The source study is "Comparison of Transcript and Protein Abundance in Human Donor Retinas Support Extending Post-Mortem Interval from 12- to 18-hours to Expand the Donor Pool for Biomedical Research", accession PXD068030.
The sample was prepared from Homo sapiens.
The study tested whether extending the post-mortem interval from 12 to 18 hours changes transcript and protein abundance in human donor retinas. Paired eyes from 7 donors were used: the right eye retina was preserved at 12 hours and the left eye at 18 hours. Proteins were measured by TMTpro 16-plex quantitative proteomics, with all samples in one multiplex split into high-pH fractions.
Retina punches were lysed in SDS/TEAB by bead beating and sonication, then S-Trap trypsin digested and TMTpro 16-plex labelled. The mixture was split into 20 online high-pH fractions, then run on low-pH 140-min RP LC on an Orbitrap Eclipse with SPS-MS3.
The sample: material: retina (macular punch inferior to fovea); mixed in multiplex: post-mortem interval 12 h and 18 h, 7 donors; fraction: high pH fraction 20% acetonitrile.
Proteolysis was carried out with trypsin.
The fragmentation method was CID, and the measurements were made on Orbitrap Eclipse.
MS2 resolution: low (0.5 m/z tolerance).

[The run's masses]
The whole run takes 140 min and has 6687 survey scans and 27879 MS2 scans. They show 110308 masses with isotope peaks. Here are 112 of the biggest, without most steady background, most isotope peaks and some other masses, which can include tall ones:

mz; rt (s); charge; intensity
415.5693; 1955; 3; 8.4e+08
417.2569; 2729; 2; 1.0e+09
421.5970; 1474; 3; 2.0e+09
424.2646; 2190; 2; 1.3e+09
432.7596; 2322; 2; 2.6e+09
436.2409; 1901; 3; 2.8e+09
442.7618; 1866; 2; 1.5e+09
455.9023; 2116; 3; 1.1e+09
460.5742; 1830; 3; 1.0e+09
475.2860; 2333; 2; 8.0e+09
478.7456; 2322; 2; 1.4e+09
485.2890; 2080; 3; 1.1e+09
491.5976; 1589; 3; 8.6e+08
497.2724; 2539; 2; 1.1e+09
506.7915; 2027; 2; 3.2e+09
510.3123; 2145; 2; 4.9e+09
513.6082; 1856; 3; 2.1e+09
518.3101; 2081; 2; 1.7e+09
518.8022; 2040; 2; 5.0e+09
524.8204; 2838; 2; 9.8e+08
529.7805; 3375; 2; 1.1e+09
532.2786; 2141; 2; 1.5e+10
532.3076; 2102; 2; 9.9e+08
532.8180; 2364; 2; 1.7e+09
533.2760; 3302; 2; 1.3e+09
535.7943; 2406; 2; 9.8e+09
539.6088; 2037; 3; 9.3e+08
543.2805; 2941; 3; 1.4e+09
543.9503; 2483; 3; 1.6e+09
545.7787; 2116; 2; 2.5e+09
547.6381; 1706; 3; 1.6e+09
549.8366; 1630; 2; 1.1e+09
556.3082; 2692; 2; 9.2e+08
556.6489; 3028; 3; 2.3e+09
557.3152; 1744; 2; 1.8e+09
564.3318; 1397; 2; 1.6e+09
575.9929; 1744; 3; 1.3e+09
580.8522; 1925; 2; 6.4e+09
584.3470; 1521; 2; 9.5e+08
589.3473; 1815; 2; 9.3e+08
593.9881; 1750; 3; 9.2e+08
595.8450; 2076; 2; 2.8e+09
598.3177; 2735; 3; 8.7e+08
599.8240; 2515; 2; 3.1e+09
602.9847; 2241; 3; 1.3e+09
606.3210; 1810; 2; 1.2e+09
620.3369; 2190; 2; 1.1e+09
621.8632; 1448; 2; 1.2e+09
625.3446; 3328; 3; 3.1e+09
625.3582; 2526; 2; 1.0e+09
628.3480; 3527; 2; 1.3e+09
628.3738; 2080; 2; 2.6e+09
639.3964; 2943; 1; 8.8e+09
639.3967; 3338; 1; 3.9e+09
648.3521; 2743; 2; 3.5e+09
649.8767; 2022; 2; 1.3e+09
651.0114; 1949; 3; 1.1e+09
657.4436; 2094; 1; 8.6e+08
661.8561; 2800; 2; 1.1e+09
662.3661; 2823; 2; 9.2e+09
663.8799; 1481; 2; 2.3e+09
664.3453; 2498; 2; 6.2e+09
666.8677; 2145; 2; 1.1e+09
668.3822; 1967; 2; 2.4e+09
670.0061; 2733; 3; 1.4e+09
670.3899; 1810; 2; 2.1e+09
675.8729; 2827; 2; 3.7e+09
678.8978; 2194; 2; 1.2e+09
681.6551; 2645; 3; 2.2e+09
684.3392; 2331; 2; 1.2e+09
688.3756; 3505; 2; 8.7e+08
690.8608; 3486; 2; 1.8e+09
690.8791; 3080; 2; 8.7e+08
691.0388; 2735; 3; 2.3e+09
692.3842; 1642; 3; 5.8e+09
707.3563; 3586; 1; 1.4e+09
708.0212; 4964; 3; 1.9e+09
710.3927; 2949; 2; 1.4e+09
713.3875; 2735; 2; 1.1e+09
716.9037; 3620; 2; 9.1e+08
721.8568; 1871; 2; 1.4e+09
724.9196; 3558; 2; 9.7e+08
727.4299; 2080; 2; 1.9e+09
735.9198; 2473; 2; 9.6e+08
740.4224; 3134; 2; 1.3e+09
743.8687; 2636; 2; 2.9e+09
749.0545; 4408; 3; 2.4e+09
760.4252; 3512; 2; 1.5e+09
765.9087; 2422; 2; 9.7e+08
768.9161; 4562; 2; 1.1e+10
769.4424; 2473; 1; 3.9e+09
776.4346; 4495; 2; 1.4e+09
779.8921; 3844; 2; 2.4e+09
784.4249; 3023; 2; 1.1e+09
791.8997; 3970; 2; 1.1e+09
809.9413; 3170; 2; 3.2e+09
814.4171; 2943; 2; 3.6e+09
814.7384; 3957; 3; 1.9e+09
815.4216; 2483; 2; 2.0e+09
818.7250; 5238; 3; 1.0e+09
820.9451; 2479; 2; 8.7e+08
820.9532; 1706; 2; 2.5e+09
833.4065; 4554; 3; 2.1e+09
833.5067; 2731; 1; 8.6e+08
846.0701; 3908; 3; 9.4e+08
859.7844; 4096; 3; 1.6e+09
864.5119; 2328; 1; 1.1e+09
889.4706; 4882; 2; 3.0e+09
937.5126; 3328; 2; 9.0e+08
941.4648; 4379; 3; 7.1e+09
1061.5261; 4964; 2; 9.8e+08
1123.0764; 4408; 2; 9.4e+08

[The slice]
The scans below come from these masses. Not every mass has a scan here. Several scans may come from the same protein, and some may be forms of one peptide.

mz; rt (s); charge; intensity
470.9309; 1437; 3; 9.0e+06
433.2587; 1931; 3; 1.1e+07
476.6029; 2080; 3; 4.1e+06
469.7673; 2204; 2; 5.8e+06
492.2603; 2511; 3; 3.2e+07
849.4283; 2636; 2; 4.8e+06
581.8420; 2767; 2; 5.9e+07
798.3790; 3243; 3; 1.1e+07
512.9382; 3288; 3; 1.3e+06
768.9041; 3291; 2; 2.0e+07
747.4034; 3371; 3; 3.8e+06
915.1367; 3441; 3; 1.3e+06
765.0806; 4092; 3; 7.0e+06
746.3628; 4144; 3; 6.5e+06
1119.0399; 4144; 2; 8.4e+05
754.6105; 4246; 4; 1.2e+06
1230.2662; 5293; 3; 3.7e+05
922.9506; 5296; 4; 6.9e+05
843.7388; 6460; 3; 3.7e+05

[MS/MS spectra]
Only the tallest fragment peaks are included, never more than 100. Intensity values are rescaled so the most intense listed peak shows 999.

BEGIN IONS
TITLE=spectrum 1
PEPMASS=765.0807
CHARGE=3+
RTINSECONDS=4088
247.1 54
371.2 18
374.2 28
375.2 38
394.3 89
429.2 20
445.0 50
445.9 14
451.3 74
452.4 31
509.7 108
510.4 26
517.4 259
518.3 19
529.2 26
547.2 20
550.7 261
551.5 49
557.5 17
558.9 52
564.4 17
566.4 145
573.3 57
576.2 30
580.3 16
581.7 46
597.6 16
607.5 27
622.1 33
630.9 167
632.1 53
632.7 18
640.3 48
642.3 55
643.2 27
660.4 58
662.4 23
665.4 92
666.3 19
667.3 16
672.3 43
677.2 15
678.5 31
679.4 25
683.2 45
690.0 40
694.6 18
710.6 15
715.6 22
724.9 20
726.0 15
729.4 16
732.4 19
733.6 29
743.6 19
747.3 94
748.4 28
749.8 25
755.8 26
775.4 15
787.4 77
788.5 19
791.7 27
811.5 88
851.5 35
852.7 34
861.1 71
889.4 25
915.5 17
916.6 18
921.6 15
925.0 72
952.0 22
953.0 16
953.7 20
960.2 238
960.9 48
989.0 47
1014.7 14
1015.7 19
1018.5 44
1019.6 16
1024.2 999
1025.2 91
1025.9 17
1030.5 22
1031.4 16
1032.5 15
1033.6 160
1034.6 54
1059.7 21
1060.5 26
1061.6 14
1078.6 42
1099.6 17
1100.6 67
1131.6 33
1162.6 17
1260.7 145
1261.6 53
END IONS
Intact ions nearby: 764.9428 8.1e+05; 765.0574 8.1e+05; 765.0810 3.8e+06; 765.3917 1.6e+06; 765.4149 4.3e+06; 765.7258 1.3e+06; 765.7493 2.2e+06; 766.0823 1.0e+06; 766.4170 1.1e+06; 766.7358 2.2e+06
Explained peaks:
ion	m/z
y2+ +PM	247.1
y3+ +Q	375.2
y6+ +PEK(tmtpro)	1033.6
y6++	517.4
b3+ +(tmtpro)-EVE	662.4
b5+ +LN	889.4
b6+ +E	1018.5
b6++	509.7
b7+ +L	1131.6
b7++	566.4
b8+ +E	1260.7
b8++	630.9
b11++ +PEK(tmtpro)	960.2
b12++ +Q	1024.2
b6+ iso1	1019.6
y6+ iso1	1034.6
b8+ iso1	1261.6
Suggested sequence: (tmtpro)-EVELNELEPEK(tmtpro)QPM
ID confidence: 99%

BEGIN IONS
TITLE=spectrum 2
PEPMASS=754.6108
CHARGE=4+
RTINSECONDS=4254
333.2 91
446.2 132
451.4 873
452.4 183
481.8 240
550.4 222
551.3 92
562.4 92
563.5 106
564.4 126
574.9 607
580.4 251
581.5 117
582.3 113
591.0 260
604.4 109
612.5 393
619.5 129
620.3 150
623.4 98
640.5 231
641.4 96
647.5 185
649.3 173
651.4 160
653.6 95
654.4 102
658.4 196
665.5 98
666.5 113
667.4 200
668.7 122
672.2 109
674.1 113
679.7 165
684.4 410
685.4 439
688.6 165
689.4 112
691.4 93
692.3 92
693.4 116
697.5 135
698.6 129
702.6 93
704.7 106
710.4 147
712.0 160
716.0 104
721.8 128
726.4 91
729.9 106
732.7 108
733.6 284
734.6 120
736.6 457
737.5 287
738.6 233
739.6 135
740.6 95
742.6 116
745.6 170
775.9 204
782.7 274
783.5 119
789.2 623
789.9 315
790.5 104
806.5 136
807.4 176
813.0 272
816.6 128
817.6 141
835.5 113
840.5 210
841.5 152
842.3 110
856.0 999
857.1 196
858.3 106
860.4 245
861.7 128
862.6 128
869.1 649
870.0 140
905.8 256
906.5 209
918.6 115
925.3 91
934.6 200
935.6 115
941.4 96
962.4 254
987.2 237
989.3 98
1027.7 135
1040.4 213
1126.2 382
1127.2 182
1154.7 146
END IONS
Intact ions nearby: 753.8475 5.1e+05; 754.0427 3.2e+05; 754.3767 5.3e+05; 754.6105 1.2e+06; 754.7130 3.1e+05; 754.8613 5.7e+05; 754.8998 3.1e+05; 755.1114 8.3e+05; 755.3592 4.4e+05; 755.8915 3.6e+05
Explained peaks:
ion	m/z
y1+ +K(tmtpro)	451.4
y2+ +E	580.4
y11++	840.5
y12++ +G	869.1
y13++ +M	934.6
y14++ +W	1027.7
y14+++	685.4
b4+	691.4
b7+ +AEA	962.4
b11++	733.6
b14++ +QEL	918.6
b15++ +H	987.2
b17++ +MM(ox)	1126.2
b3+ or y2-H2O+	562.4
y10++ or y17+++	775.9
y1+ iso1	452.4
y2+ iso1	581.5
Suggested sequence: (tmtpro)-DAAEAEAWMGEQELHMM(ox)GQEK(tmtpro)
ID confidence: 55%
Competing matches: (tmtpro)-DAAEAEAWMGEQELHM(ox)MGQEK(tmtpro) (45%)
Too few site-determining ions to place the modification firmly.

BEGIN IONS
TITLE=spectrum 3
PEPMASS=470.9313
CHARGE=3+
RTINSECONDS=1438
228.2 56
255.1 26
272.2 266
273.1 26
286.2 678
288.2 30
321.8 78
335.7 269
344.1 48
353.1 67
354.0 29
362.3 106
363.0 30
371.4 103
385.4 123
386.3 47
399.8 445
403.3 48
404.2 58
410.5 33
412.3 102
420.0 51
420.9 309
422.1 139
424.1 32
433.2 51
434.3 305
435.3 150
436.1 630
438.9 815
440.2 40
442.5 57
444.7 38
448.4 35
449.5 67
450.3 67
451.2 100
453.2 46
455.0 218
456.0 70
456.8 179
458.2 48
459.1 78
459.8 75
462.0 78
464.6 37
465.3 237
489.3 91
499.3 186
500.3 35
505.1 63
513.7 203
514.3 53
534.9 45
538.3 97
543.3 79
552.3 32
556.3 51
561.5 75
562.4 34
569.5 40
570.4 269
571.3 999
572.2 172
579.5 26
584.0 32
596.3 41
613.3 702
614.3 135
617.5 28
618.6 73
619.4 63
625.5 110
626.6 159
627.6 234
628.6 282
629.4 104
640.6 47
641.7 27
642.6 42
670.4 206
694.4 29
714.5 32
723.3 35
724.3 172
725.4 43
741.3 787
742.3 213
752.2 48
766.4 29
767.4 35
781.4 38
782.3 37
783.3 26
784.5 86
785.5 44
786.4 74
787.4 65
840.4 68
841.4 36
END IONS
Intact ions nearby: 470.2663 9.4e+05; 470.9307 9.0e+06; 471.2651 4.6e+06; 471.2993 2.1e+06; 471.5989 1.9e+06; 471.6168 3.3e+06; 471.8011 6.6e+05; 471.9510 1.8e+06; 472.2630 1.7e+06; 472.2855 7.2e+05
Explained peaks:
ion	m/z
y2+ +PR	272.2
y3+ +L	385.4
y4+ +N	499.3
y5+ +N	613.3
y6+ +Q	741.3
y6++	371.4
y7+ +V	840.4
y7++	420.9
y8++ +H	489.3
b1+ +(tmtpro)-E	434.3
b2+ +H	571.3
b2++	286.2
b3+ +V	670.4
b3++	335.7
b4++ +Q	399.8
b5++ +N	456.8
b6++ +N	513.7
b7++ +L	570.4
y6-NH3+	724.3
a2+	543.3
y4+ iso1	500.3
b2+ iso1	572.2
y5+ iso1	614.3
y6-NH3+ iso1	725.4
y6+ iso1	742.3
y7+ iso1	841.4
Suggested sequence: (tmtpro)-EHVQNNLPR
ID confidence: 99%

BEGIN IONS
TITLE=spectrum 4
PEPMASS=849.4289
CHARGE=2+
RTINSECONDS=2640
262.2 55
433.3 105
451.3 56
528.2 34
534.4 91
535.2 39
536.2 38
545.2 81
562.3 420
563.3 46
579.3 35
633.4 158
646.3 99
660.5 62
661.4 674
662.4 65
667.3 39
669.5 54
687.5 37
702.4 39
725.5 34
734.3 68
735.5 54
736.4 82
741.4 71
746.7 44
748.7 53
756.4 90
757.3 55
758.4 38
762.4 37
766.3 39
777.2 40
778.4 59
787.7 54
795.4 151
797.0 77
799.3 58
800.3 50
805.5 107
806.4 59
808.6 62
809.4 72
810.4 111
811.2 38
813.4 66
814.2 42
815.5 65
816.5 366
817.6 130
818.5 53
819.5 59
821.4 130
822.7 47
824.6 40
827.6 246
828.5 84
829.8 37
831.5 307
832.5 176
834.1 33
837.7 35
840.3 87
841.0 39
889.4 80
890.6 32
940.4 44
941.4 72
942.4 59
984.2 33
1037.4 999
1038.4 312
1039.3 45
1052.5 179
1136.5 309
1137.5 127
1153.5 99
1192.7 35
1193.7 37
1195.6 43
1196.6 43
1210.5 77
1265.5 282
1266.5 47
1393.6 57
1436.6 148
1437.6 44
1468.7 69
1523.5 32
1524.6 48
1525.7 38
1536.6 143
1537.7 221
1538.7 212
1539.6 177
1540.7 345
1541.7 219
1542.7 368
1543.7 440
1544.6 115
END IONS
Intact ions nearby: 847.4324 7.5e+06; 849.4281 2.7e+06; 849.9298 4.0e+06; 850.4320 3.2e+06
Explained peaks:
ion	m/z
y2+ +SR	262.2
y6+	646.3
y7+ +Y	809.4
y8+ +M	940.4
y9+ +P	1037.4
y10+ +V	1136.5
y11+ +E	1265.5
b1+ +(tmtpro)-Q	433.3
b2+ +E	562.3
b3+ +V	661.4
b4+ +P	758.4
b5+ +M	889.4
b6+ +Y	1052.5
b7+ +T	1153.5
b8+ +G	1210.5
b10+ +PE	1436.6
y5-NH3+	528.2
b4-NH3+	741.4
a2+	534.4
a3+	633.4
y5+ or b2-NH3+	545.2
prec-H2O++	840.3
b2+ iso1	563.3
b3+ iso1	662.4
y9+ iso1	1038.4
y10+ iso1	1137.5
y11+ iso1	1266.5
b10+ iso1	1437.6
Suggested sequence: (tmtpro)-QEVPMYTGPESR
ID confidence: 98%

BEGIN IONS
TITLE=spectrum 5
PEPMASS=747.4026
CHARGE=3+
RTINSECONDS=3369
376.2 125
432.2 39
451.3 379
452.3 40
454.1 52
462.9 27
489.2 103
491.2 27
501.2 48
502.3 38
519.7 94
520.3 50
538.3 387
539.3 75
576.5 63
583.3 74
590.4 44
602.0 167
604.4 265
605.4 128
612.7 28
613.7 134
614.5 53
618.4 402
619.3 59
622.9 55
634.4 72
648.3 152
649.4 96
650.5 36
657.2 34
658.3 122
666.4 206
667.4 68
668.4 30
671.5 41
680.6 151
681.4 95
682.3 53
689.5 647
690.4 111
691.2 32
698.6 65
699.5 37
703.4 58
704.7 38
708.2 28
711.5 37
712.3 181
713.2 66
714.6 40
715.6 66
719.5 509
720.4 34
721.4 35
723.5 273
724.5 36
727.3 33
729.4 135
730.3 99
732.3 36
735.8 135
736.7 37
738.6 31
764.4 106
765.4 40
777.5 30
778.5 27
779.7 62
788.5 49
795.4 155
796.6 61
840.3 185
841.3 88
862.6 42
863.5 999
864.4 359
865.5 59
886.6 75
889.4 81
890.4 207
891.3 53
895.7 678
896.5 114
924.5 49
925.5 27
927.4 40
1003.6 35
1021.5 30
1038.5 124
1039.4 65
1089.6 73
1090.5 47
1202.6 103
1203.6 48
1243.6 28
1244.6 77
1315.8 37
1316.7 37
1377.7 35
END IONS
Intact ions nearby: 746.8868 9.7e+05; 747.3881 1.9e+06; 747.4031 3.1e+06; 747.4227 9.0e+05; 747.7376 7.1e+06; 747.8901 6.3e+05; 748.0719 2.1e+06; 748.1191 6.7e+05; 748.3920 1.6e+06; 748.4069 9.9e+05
Explained peaks:
ion	m/z
y1+ +K(tmtpro)	451.3
y2+ +S	538.3
y3+ +Q	666.4
y4+ +E	795.4
y5+ +E	924.5
y6+ +N	1038.5
y6++	519.7
y9+ +PEI	1377.7
y9++	689.5
b5+	764.4
b6+ +V	863.5
b8+ +PE	1089.6
b9+ +I	1202.6
b9++	602.0
b11++ +NE	723.5
b14++ +EQS	895.7
y6-NH3+	1021.5
y1+ iso1	452.3
y2+ iso1	539.3
y3+ iso1	667.4
b5+ iso1	765.4
b6+ iso1	864.4
y5+ iso1	925.5
y6+ iso1	1039.4
b8+ iso1	1090.5
b9+ iso1	1203.6
Suggested sequence: (tmtpro)-SSGIDVPEINEEQSK(tmtpro)
ID confidence: 99%

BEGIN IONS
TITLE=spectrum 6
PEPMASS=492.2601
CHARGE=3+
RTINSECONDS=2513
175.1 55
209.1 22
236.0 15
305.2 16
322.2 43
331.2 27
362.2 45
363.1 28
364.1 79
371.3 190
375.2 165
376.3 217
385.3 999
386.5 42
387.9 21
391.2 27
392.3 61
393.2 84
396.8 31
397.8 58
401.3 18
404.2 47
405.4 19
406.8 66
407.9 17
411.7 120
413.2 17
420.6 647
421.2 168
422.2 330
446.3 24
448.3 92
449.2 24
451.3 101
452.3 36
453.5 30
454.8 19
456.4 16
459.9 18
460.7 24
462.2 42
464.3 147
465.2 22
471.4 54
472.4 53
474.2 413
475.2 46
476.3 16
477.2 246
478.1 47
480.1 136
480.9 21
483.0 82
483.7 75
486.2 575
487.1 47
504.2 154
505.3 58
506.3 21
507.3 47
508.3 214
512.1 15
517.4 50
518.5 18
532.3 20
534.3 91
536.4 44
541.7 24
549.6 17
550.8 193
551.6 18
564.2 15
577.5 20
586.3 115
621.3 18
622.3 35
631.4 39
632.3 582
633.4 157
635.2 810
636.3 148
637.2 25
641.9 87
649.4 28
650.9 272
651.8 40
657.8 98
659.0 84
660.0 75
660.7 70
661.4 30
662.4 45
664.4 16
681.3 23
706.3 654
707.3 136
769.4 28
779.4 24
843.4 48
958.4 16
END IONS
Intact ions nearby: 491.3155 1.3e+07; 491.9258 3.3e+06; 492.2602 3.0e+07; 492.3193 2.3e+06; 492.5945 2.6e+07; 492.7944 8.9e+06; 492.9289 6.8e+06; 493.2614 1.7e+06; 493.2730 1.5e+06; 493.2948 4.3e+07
Explained peaks:
ion	m/z
y1+ +R	175.1
y3+ +AE	375.2
y4+ +E	504.2
y5+ +M	635.2
y6+ +A	706.3
y7+ +H	843.4
y7++	422.2
y8++ +D	480.1
b1+ +(tmtpro)-V	404.2
b2+ +L	517.4
b3+ +D	632.3
b4+ +H	769.4
b4++	385.3
b5++ +A	420.6
b7++ +ME	550.8
b8++ +A	586.3
b9++ +E	650.9
b5-H2O++	411.7
b6-H2O++	477.2
b9-H2O++	641.9
a1+	376.3
y4+ iso1	505.3
b2+ iso1	518.5
b3+ iso1	633.4
y5+ iso1	636.3
y6+ iso1	707.3
Suggested sequence: (tmtpro)-VLDHAMEAER
ID confidence: 99%

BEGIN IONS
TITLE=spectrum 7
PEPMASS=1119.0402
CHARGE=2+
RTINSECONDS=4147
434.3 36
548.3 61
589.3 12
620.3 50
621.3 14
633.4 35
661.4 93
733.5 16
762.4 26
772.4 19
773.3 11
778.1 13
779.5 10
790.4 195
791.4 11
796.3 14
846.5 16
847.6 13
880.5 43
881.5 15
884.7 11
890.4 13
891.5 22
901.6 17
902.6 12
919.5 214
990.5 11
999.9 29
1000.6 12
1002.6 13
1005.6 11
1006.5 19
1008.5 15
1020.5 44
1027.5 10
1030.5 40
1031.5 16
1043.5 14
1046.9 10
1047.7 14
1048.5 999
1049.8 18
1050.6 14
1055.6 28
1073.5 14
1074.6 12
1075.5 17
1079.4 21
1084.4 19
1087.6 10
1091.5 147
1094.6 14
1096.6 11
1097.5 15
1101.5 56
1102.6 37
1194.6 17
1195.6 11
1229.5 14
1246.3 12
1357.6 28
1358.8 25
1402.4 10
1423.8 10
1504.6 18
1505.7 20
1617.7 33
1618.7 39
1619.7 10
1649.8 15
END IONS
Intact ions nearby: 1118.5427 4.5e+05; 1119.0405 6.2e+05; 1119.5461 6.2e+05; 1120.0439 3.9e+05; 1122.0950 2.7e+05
Explained peaks:
ion	m/z
y13+	1617.7
b3+ +(tmtpro)-AED	620.3
b3+ iso1	621.3
y13+ iso1	1618.7
Suggested sequence: (tmtpro)-AEDLFQDAYYQSPETR
ID confidence: 90%

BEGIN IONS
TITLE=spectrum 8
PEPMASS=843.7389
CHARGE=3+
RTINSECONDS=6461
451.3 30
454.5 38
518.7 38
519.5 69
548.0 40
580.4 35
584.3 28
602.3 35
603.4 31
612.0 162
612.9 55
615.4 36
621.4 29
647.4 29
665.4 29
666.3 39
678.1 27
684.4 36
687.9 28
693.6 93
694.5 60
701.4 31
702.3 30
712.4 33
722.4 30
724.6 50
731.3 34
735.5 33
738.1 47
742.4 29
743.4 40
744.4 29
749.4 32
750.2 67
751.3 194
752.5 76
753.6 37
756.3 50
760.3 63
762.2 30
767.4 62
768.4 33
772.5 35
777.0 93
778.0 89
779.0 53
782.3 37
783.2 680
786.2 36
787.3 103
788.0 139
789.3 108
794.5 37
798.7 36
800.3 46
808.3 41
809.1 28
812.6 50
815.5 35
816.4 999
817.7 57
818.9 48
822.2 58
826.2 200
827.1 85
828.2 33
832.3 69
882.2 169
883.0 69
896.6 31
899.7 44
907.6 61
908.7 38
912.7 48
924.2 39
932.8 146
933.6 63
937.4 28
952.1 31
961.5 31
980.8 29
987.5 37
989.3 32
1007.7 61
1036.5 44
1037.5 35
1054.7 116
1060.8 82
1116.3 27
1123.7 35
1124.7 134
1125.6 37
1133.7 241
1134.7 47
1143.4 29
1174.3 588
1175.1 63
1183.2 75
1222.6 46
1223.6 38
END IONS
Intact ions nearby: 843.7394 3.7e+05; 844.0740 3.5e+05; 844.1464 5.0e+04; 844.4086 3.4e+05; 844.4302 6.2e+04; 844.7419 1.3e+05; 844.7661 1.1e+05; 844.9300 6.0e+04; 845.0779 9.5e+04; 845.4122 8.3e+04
Explained peaks:
ion	m/z
y6+	666.3
y7+ +T	767.4
b5+	907.6
b6+ +E	1036.5
b8+ +GE	1222.6
b8++	612.0
b9++ +Y	693.6
b10++ +D	751.3
b12++ +YV	882.2
b13++ +T	932.8
y7+ iso1	768.4
b5+ iso1	908.7
b6+ iso1	1037.5
b8+ iso1	1223.6
Suggested sequence: (tmtpro)-LIDNFEGEYDYVTNEGTVF
ID confidence: 90%

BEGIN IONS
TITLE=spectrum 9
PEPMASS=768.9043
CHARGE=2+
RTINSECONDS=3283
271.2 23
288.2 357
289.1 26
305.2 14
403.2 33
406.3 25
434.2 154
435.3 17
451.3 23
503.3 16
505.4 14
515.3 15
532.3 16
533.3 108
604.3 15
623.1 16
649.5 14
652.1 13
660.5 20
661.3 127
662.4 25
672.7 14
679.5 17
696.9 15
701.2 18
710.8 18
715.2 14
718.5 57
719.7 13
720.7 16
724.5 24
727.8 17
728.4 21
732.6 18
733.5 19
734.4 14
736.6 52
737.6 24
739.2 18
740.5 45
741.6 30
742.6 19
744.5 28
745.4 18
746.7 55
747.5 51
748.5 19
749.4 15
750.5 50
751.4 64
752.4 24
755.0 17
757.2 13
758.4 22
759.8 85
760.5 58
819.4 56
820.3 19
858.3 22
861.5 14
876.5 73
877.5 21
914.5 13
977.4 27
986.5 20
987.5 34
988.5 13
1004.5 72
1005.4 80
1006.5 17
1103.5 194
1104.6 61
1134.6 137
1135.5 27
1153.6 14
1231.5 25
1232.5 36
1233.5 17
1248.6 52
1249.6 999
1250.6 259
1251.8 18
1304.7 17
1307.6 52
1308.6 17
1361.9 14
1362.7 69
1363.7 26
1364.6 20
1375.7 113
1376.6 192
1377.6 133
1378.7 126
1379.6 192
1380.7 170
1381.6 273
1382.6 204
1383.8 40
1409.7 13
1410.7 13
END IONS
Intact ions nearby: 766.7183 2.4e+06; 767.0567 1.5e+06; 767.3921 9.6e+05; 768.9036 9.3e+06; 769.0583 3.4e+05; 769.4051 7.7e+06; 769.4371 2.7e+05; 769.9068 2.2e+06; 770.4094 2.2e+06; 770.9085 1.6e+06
Explained peaks:
ion	m/z
y2+ +LR	288.2
y3+ +D	403.2
y5+ +WE	718.5
y7+ +TG	876.5
y8+ +Q	1004.5
y9+ +V	1103.5
b1+ +(tmtpro)-E	434.2
b2+ +V	533.3
b3+ +Q	661.3
b5+ +TG	819.4
b6+ +W	1005.4
b7+ +E	1134.6
b8+ +D	1249.6
b9+ +L	1362.7
y2-NH3+	271.2
y6-NH3+	758.4
b4-H2O+	744.5
b8-H2O+	1231.5
b8-NH3+	1232.5
a1+	406.3
prec-H2O++	759.8
b1+ iso1	435.3
b3+ iso1	662.4
y5+ iso1	719.7
b5+ iso1	820.3
y7+ iso1	877.5
b6+ iso1	1006.5
y9+ iso1	1104.6
b7+ iso1	1135.5
b8-NH3+ iso1	1233.5
b8+ iso1	1250.6
b9+ iso1	1363.7
Suggested sequence: (tmtpro)-EVQTGWEDLR
ID confidence: 99%

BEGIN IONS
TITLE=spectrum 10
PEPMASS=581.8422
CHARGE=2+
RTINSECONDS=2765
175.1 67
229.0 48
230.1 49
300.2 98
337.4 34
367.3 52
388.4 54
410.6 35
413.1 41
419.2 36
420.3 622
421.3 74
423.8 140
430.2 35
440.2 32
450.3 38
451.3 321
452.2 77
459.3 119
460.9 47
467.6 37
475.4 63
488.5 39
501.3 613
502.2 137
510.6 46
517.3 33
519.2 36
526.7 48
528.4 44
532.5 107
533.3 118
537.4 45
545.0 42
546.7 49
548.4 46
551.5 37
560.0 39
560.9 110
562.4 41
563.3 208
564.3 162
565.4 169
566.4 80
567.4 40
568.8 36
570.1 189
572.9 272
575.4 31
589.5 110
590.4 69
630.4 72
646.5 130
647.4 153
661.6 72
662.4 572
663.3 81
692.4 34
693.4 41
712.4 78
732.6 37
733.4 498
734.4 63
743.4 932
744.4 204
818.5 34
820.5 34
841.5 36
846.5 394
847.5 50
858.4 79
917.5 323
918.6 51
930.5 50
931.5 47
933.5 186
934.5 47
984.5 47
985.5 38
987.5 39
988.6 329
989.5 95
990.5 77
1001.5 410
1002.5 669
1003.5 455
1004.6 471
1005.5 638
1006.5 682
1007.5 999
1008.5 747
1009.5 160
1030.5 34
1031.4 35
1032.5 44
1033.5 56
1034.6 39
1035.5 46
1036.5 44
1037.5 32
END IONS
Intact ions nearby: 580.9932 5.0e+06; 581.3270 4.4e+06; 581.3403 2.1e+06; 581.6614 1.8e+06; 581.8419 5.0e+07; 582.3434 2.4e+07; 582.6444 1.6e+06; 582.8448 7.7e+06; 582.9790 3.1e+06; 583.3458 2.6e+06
Explained peaks:
ion	m/z
y1+ +R	175.1
y4+ +IAA	430.2
y5+ +A	501.3
y6+ +E	630.4
y7+ +L	743.4
b1+ +(tmtpro)-D	420.3
b2+ +L	533.3
b3+ +E	662.4
b4+ +A	733.4
b5+ +I	846.5
b6+ +A	917.5
b7+ +A	988.6
y3-NH3+	300.2
a5+	818.5
prec-H2O++	572.9
b1+ iso1	421.3
y5+ iso1	502.2
b3+ iso1	663.3
b4+ iso1	734.4
y7+ iso1	744.4
b5+ iso1	847.5
b6+ iso1	918.6
b7+ iso1	989.5
Suggested sequence: (tmtpro)-DLEAIAAR
ID confidence: 99%

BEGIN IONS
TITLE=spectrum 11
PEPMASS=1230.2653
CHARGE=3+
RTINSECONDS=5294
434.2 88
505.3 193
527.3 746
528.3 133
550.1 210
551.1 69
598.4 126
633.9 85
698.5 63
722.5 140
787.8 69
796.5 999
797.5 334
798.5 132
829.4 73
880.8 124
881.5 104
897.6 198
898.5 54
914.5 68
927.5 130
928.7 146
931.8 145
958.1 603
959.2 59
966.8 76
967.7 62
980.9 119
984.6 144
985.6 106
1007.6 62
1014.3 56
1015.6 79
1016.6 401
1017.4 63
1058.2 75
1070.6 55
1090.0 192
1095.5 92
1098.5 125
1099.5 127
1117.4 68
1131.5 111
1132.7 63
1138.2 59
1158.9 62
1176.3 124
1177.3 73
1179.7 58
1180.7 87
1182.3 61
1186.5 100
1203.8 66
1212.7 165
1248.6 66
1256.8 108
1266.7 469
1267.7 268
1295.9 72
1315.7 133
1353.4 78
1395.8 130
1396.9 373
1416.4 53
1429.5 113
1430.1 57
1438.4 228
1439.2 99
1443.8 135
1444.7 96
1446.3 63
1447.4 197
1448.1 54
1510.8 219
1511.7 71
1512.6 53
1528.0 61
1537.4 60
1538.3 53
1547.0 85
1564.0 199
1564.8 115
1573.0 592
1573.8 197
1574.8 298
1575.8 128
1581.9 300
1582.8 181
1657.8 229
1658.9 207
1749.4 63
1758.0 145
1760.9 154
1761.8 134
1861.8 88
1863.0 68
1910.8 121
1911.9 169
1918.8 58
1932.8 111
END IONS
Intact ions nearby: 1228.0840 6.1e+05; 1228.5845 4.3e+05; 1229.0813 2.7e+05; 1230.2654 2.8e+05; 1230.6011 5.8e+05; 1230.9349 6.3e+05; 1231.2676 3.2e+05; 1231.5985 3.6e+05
Explained peaks:
ion	m/z
y5+	527.3
y6+ +A	598.4
y8+ +PT	796.5
y9+ +T	897.6
y10+ +S	984.6
y11+ +N	1098.5
y11++	550.1
y13+ +PA	1266.7
y13++	633.9
y14+ +E	1395.8
y14++	698.5
y15+ +D	1510.8
y16+ +F	1657.8
y16++	829.4
y18++ +AV	914.5
y20++ +WT	1058.2
y28++	1446.3
b1+ +(tmtpro)-E	434.2
b2+ +A	505.3
b6+	927.5
b8+ +GD	1099.5
b9+ +S	1186.5
b10+ +E	1315.7
b12+ +GA	1443.8
b13+ +M	1574.8
b14+ +W	1760.9
b15+ +T	1861.8
b16+ +A	1932.8
b17++ +V	1016.6
b18++ +F	1090.0
b24++	1396.9
b25++ +T	1447.4
b28++ +PTA	1581.9
b32++	1758.0
y13-H2O+	1248.6
b16-H2O++	958.1
b17-H2O++	1007.6
b25-H2O++	1438.4
b27-H2O++	1537.4
b28-H2O++	1573.0
y5+ iso1	528.3
y8+ iso1	797.5
y9+ iso1	898.5
y10+ iso1	985.6
y13+ iso1	1267.7
b12+ iso1	1444.7
y15+ iso1	1511.7
b13+ iso1	1575.8
b14+ iso1	1761.8
b15+ iso1	1863.0
Suggested sequence: (tmtpro)-EAPPVEGDSEGAMWTAVFDEPANSTPTAPGVVR
ID confidence: 99%

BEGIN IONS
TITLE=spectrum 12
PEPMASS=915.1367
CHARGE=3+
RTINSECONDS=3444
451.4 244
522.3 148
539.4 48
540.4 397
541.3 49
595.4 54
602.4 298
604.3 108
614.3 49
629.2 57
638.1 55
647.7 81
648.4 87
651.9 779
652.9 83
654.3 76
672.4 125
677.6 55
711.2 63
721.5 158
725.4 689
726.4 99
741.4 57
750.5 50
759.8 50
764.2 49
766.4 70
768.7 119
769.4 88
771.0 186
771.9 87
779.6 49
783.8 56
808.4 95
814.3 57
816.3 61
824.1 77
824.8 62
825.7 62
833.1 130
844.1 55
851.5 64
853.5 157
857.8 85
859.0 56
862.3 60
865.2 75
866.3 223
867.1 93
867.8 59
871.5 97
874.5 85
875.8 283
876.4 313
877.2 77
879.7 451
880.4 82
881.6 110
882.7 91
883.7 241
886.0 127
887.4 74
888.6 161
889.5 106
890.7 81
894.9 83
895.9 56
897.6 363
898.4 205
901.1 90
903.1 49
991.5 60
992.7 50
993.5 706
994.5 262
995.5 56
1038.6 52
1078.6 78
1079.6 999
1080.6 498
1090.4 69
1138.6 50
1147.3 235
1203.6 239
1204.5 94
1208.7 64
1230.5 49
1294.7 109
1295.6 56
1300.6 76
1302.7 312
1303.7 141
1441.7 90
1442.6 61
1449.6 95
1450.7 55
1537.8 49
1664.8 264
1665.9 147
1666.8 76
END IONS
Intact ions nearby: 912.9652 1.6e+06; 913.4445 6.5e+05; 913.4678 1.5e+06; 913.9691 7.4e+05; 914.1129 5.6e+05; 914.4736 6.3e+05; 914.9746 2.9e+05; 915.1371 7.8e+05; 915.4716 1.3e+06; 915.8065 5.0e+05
Explained peaks:
ion	m/z
y1+ +K(tmtpro)	451.4
y2+ +A	522.3
y4+ +DE	766.4
y5+ +S	853.5
y7+ +PE	1079.6
y7++	540.4
y8++ +Q	604.3
y9+ +S	1294.7
y10+ +F	1441.7
y10++	721.5
y11++ +V	771.0
y13++ +PI	876.4
b5+	808.4
b7+ +GQ	993.5
b8+ +P	1090.4
b9+ +I	1203.6
b9++	602.4
b10+ +V	1302.7
b10++	651.9
b11+ +F	1449.6
b11++	725.4
b12++ +S	768.7
b13+ +Q	1664.8
b13++	833.1
b14++ +P	881.6
b19++ or y19-NH3++	1147.3
b7+ iso1	994.5
y7+ iso1	1080.6
b9+ iso1	1204.5
y9+ iso1	1295.6
b10+ iso1	1303.7
y10+ iso1	1442.6
b11+ iso1	1450.7
b13+ iso1	1665.9
Suggested sequence: (tmtpro)-EASDTGQPIVFSQPESDEAK(tmtpro)
ID confidence: 99%

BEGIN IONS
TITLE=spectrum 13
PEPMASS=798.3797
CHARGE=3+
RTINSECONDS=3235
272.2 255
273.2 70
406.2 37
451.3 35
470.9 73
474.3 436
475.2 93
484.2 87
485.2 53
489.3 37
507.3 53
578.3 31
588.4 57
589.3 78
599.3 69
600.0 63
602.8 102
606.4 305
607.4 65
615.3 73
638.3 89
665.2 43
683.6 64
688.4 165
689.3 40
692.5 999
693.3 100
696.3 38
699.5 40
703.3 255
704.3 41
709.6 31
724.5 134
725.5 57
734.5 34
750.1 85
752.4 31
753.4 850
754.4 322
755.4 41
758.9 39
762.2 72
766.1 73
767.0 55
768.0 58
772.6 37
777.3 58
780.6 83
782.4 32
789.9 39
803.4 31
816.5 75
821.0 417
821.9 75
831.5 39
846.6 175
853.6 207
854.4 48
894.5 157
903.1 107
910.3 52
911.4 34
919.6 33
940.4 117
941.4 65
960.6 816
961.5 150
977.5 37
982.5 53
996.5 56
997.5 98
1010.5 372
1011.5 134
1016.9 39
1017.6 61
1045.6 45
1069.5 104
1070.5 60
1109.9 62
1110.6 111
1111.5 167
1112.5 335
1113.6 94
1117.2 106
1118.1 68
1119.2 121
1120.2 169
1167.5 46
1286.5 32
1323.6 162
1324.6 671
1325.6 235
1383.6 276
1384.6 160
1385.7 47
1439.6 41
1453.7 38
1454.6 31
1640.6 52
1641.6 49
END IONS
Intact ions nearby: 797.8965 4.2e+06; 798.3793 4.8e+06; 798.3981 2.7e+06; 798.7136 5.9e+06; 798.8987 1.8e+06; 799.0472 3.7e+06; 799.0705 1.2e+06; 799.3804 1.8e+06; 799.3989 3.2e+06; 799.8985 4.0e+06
Explained peaks:
ion	m/z
y4+	474.3
y5+ +D	589.3
y6+ +V	688.4
y7+ +D	803.4
y8+ +H	940.4
y8++	470.9
y9+ +E	1069.5
y10++ +C(cam)	615.3
y11+ +G	1286.5
y12+ +P	1383.6
y12++	692.5
y14+ +PC(cam)	1640.6
y14++	821.0
y15++ +F	894.5
b1+ +(tmtpro)-T	406.2
b2+ +T	507.3
b3+ +V	606.4
b4+ +F	753.4
b6+ +PC(cam)	1010.5
b9+ +PGC(cam)	1324.6
b10+ +E	1453.7
b12++ +HD	853.6
b13++ +V	903.1
b14++ +D	960.6
b15++ +L	1016.9
b16++ +G	1045.6
b2-H2O+	489.3
b3-H2O+	588.4
a3+	578.3
a6+	982.5
y4+ iso1	475.2
b3+ iso1	607.4
y6+ iso1	689.3
b4+ iso1	754.4
y8+ iso1	941.4
b6+ iso1	1011.5
y9+ iso1	1070.5
b9+ iso1	1325.6
y12+ iso1	1384.6
b10+ iso1	1454.6
y14+ iso1	1641.6
Suggested sequence: (tmtpro)-TTVFPC(cam)PGC(cam)EHDVDLGER
ID confidence: 99%

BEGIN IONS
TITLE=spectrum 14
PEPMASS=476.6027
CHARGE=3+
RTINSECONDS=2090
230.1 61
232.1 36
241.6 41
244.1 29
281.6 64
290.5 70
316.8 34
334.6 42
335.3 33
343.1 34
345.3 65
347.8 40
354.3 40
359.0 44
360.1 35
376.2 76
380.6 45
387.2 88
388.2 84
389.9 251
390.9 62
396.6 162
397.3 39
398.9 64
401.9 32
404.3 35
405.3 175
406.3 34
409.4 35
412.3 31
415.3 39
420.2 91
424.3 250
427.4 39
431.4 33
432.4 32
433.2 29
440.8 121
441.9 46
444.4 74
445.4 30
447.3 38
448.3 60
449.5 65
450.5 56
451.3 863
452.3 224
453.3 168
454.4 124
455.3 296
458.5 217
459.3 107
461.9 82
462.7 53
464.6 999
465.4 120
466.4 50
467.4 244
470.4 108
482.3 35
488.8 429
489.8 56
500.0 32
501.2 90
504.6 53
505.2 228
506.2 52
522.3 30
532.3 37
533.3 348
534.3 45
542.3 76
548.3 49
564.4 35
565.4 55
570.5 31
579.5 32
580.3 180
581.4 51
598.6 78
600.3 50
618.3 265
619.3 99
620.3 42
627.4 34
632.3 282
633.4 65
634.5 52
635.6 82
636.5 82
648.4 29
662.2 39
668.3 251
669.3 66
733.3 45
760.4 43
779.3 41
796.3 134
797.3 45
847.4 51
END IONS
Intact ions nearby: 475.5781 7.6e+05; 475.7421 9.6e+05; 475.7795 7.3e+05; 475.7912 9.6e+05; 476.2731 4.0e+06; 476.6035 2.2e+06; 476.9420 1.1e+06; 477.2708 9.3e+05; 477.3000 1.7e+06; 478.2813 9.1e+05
Explained peaks:
ion	m/z
y2+ +GR	232.1
y4+ +HL	482.3
y6+ +GE	668.3
y7+ +Q	796.3
b1+ +(tmtpro)-D	420.2
b2+ +L	533.3
b3+ +V	632.3
b4+ +Q	760.4
b6-H2O++	464.6
b9-H2O++	618.3
a2+ or y9++	505.2
b2+ iso1	534.3
b3+ iso1	633.4
y6+ iso1	669.3
y7+ iso1	797.3
Suggested sequence: (tmtpro)-DLVQGEHLGR
ID confidence: 99%

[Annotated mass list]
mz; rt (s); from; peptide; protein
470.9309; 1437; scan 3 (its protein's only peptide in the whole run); (tmtpro)-EHVQNNLPR; PRPF39 (rests on one peptide)
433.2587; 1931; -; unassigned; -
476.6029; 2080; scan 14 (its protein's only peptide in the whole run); (tmtpro)-DLVQGEHLGR; JAK1 (rests on one peptide)
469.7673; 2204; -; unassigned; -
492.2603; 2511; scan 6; (tmtpro)-VLDHAMEAER; SPTBN2
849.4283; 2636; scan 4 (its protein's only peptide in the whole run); (tmtpro)-QEVPMYTGPESR; FAM120B (rests on one peptide)
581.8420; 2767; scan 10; (tmtpro)-DLEAIAAR; SPTBN2
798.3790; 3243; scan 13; (tmtpro)-TTVFPC(cam)PGC(cam)EHDVDLGER; TRIM36
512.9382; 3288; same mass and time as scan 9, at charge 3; (tmtpro)-EVQTGWEDLR; SPTBN2
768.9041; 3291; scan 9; (tmtpro)-EVQTGWEDLR; SPTBN2
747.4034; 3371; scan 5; (tmtpro)-SSGIDVPEINEEQSK(tmtpro); TRIM36
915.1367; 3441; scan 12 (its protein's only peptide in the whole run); (tmtpro)-EASDTGQPIVFSQPESDEAK(tmtpro); NUBPL (rests on one peptide)
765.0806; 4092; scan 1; (tmtpro)-EVELNELEPEK(tmtpro)QPM; SLC3A2
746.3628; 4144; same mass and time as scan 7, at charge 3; (tmtpro)-AEDLFQDAYYQSPETR; ASMTL
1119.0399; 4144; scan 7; (tmtpro)-AEDLFQDAYYQSPETR; ASMTL
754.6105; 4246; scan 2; (tmtpro)-DAAEAEAWMGEQELHMM(ox)GQEK(tmtpro) (site uncertain); SPTBN2
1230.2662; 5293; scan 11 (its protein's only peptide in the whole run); (tmtpro)-EAPPVEGDSEGAMWTAVFDEPANSTPTAPGVVR; PPP6R2 (rests on one peptide)
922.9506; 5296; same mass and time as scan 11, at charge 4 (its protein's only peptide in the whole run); (tmtpro)-EAPPVEGDSEGAMWTAVFDEPANSTPTAPGVVR; PPP6R2 (rests on one peptide)
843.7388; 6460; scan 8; (tmtpro)-LIDNFEGEYDYVTNEGTVF; PREP

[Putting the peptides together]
- Scans 2, 6, 9 and 10: 4 peptides of Spectrin beta chain, non-erythrocytic 2 (SPTBN2, O15020). These scans cover residues 296-305, 1007-1014, 1042-1051 and 1596-1616 of its 2390 residues.
- Scans 5 and 13: 2 peptides of E3 ubiquitin-protein ligase TRIM36 (TRIM36, Q9NQ86). These scans cover residues 110-127 and 414-428 of its 728 residues.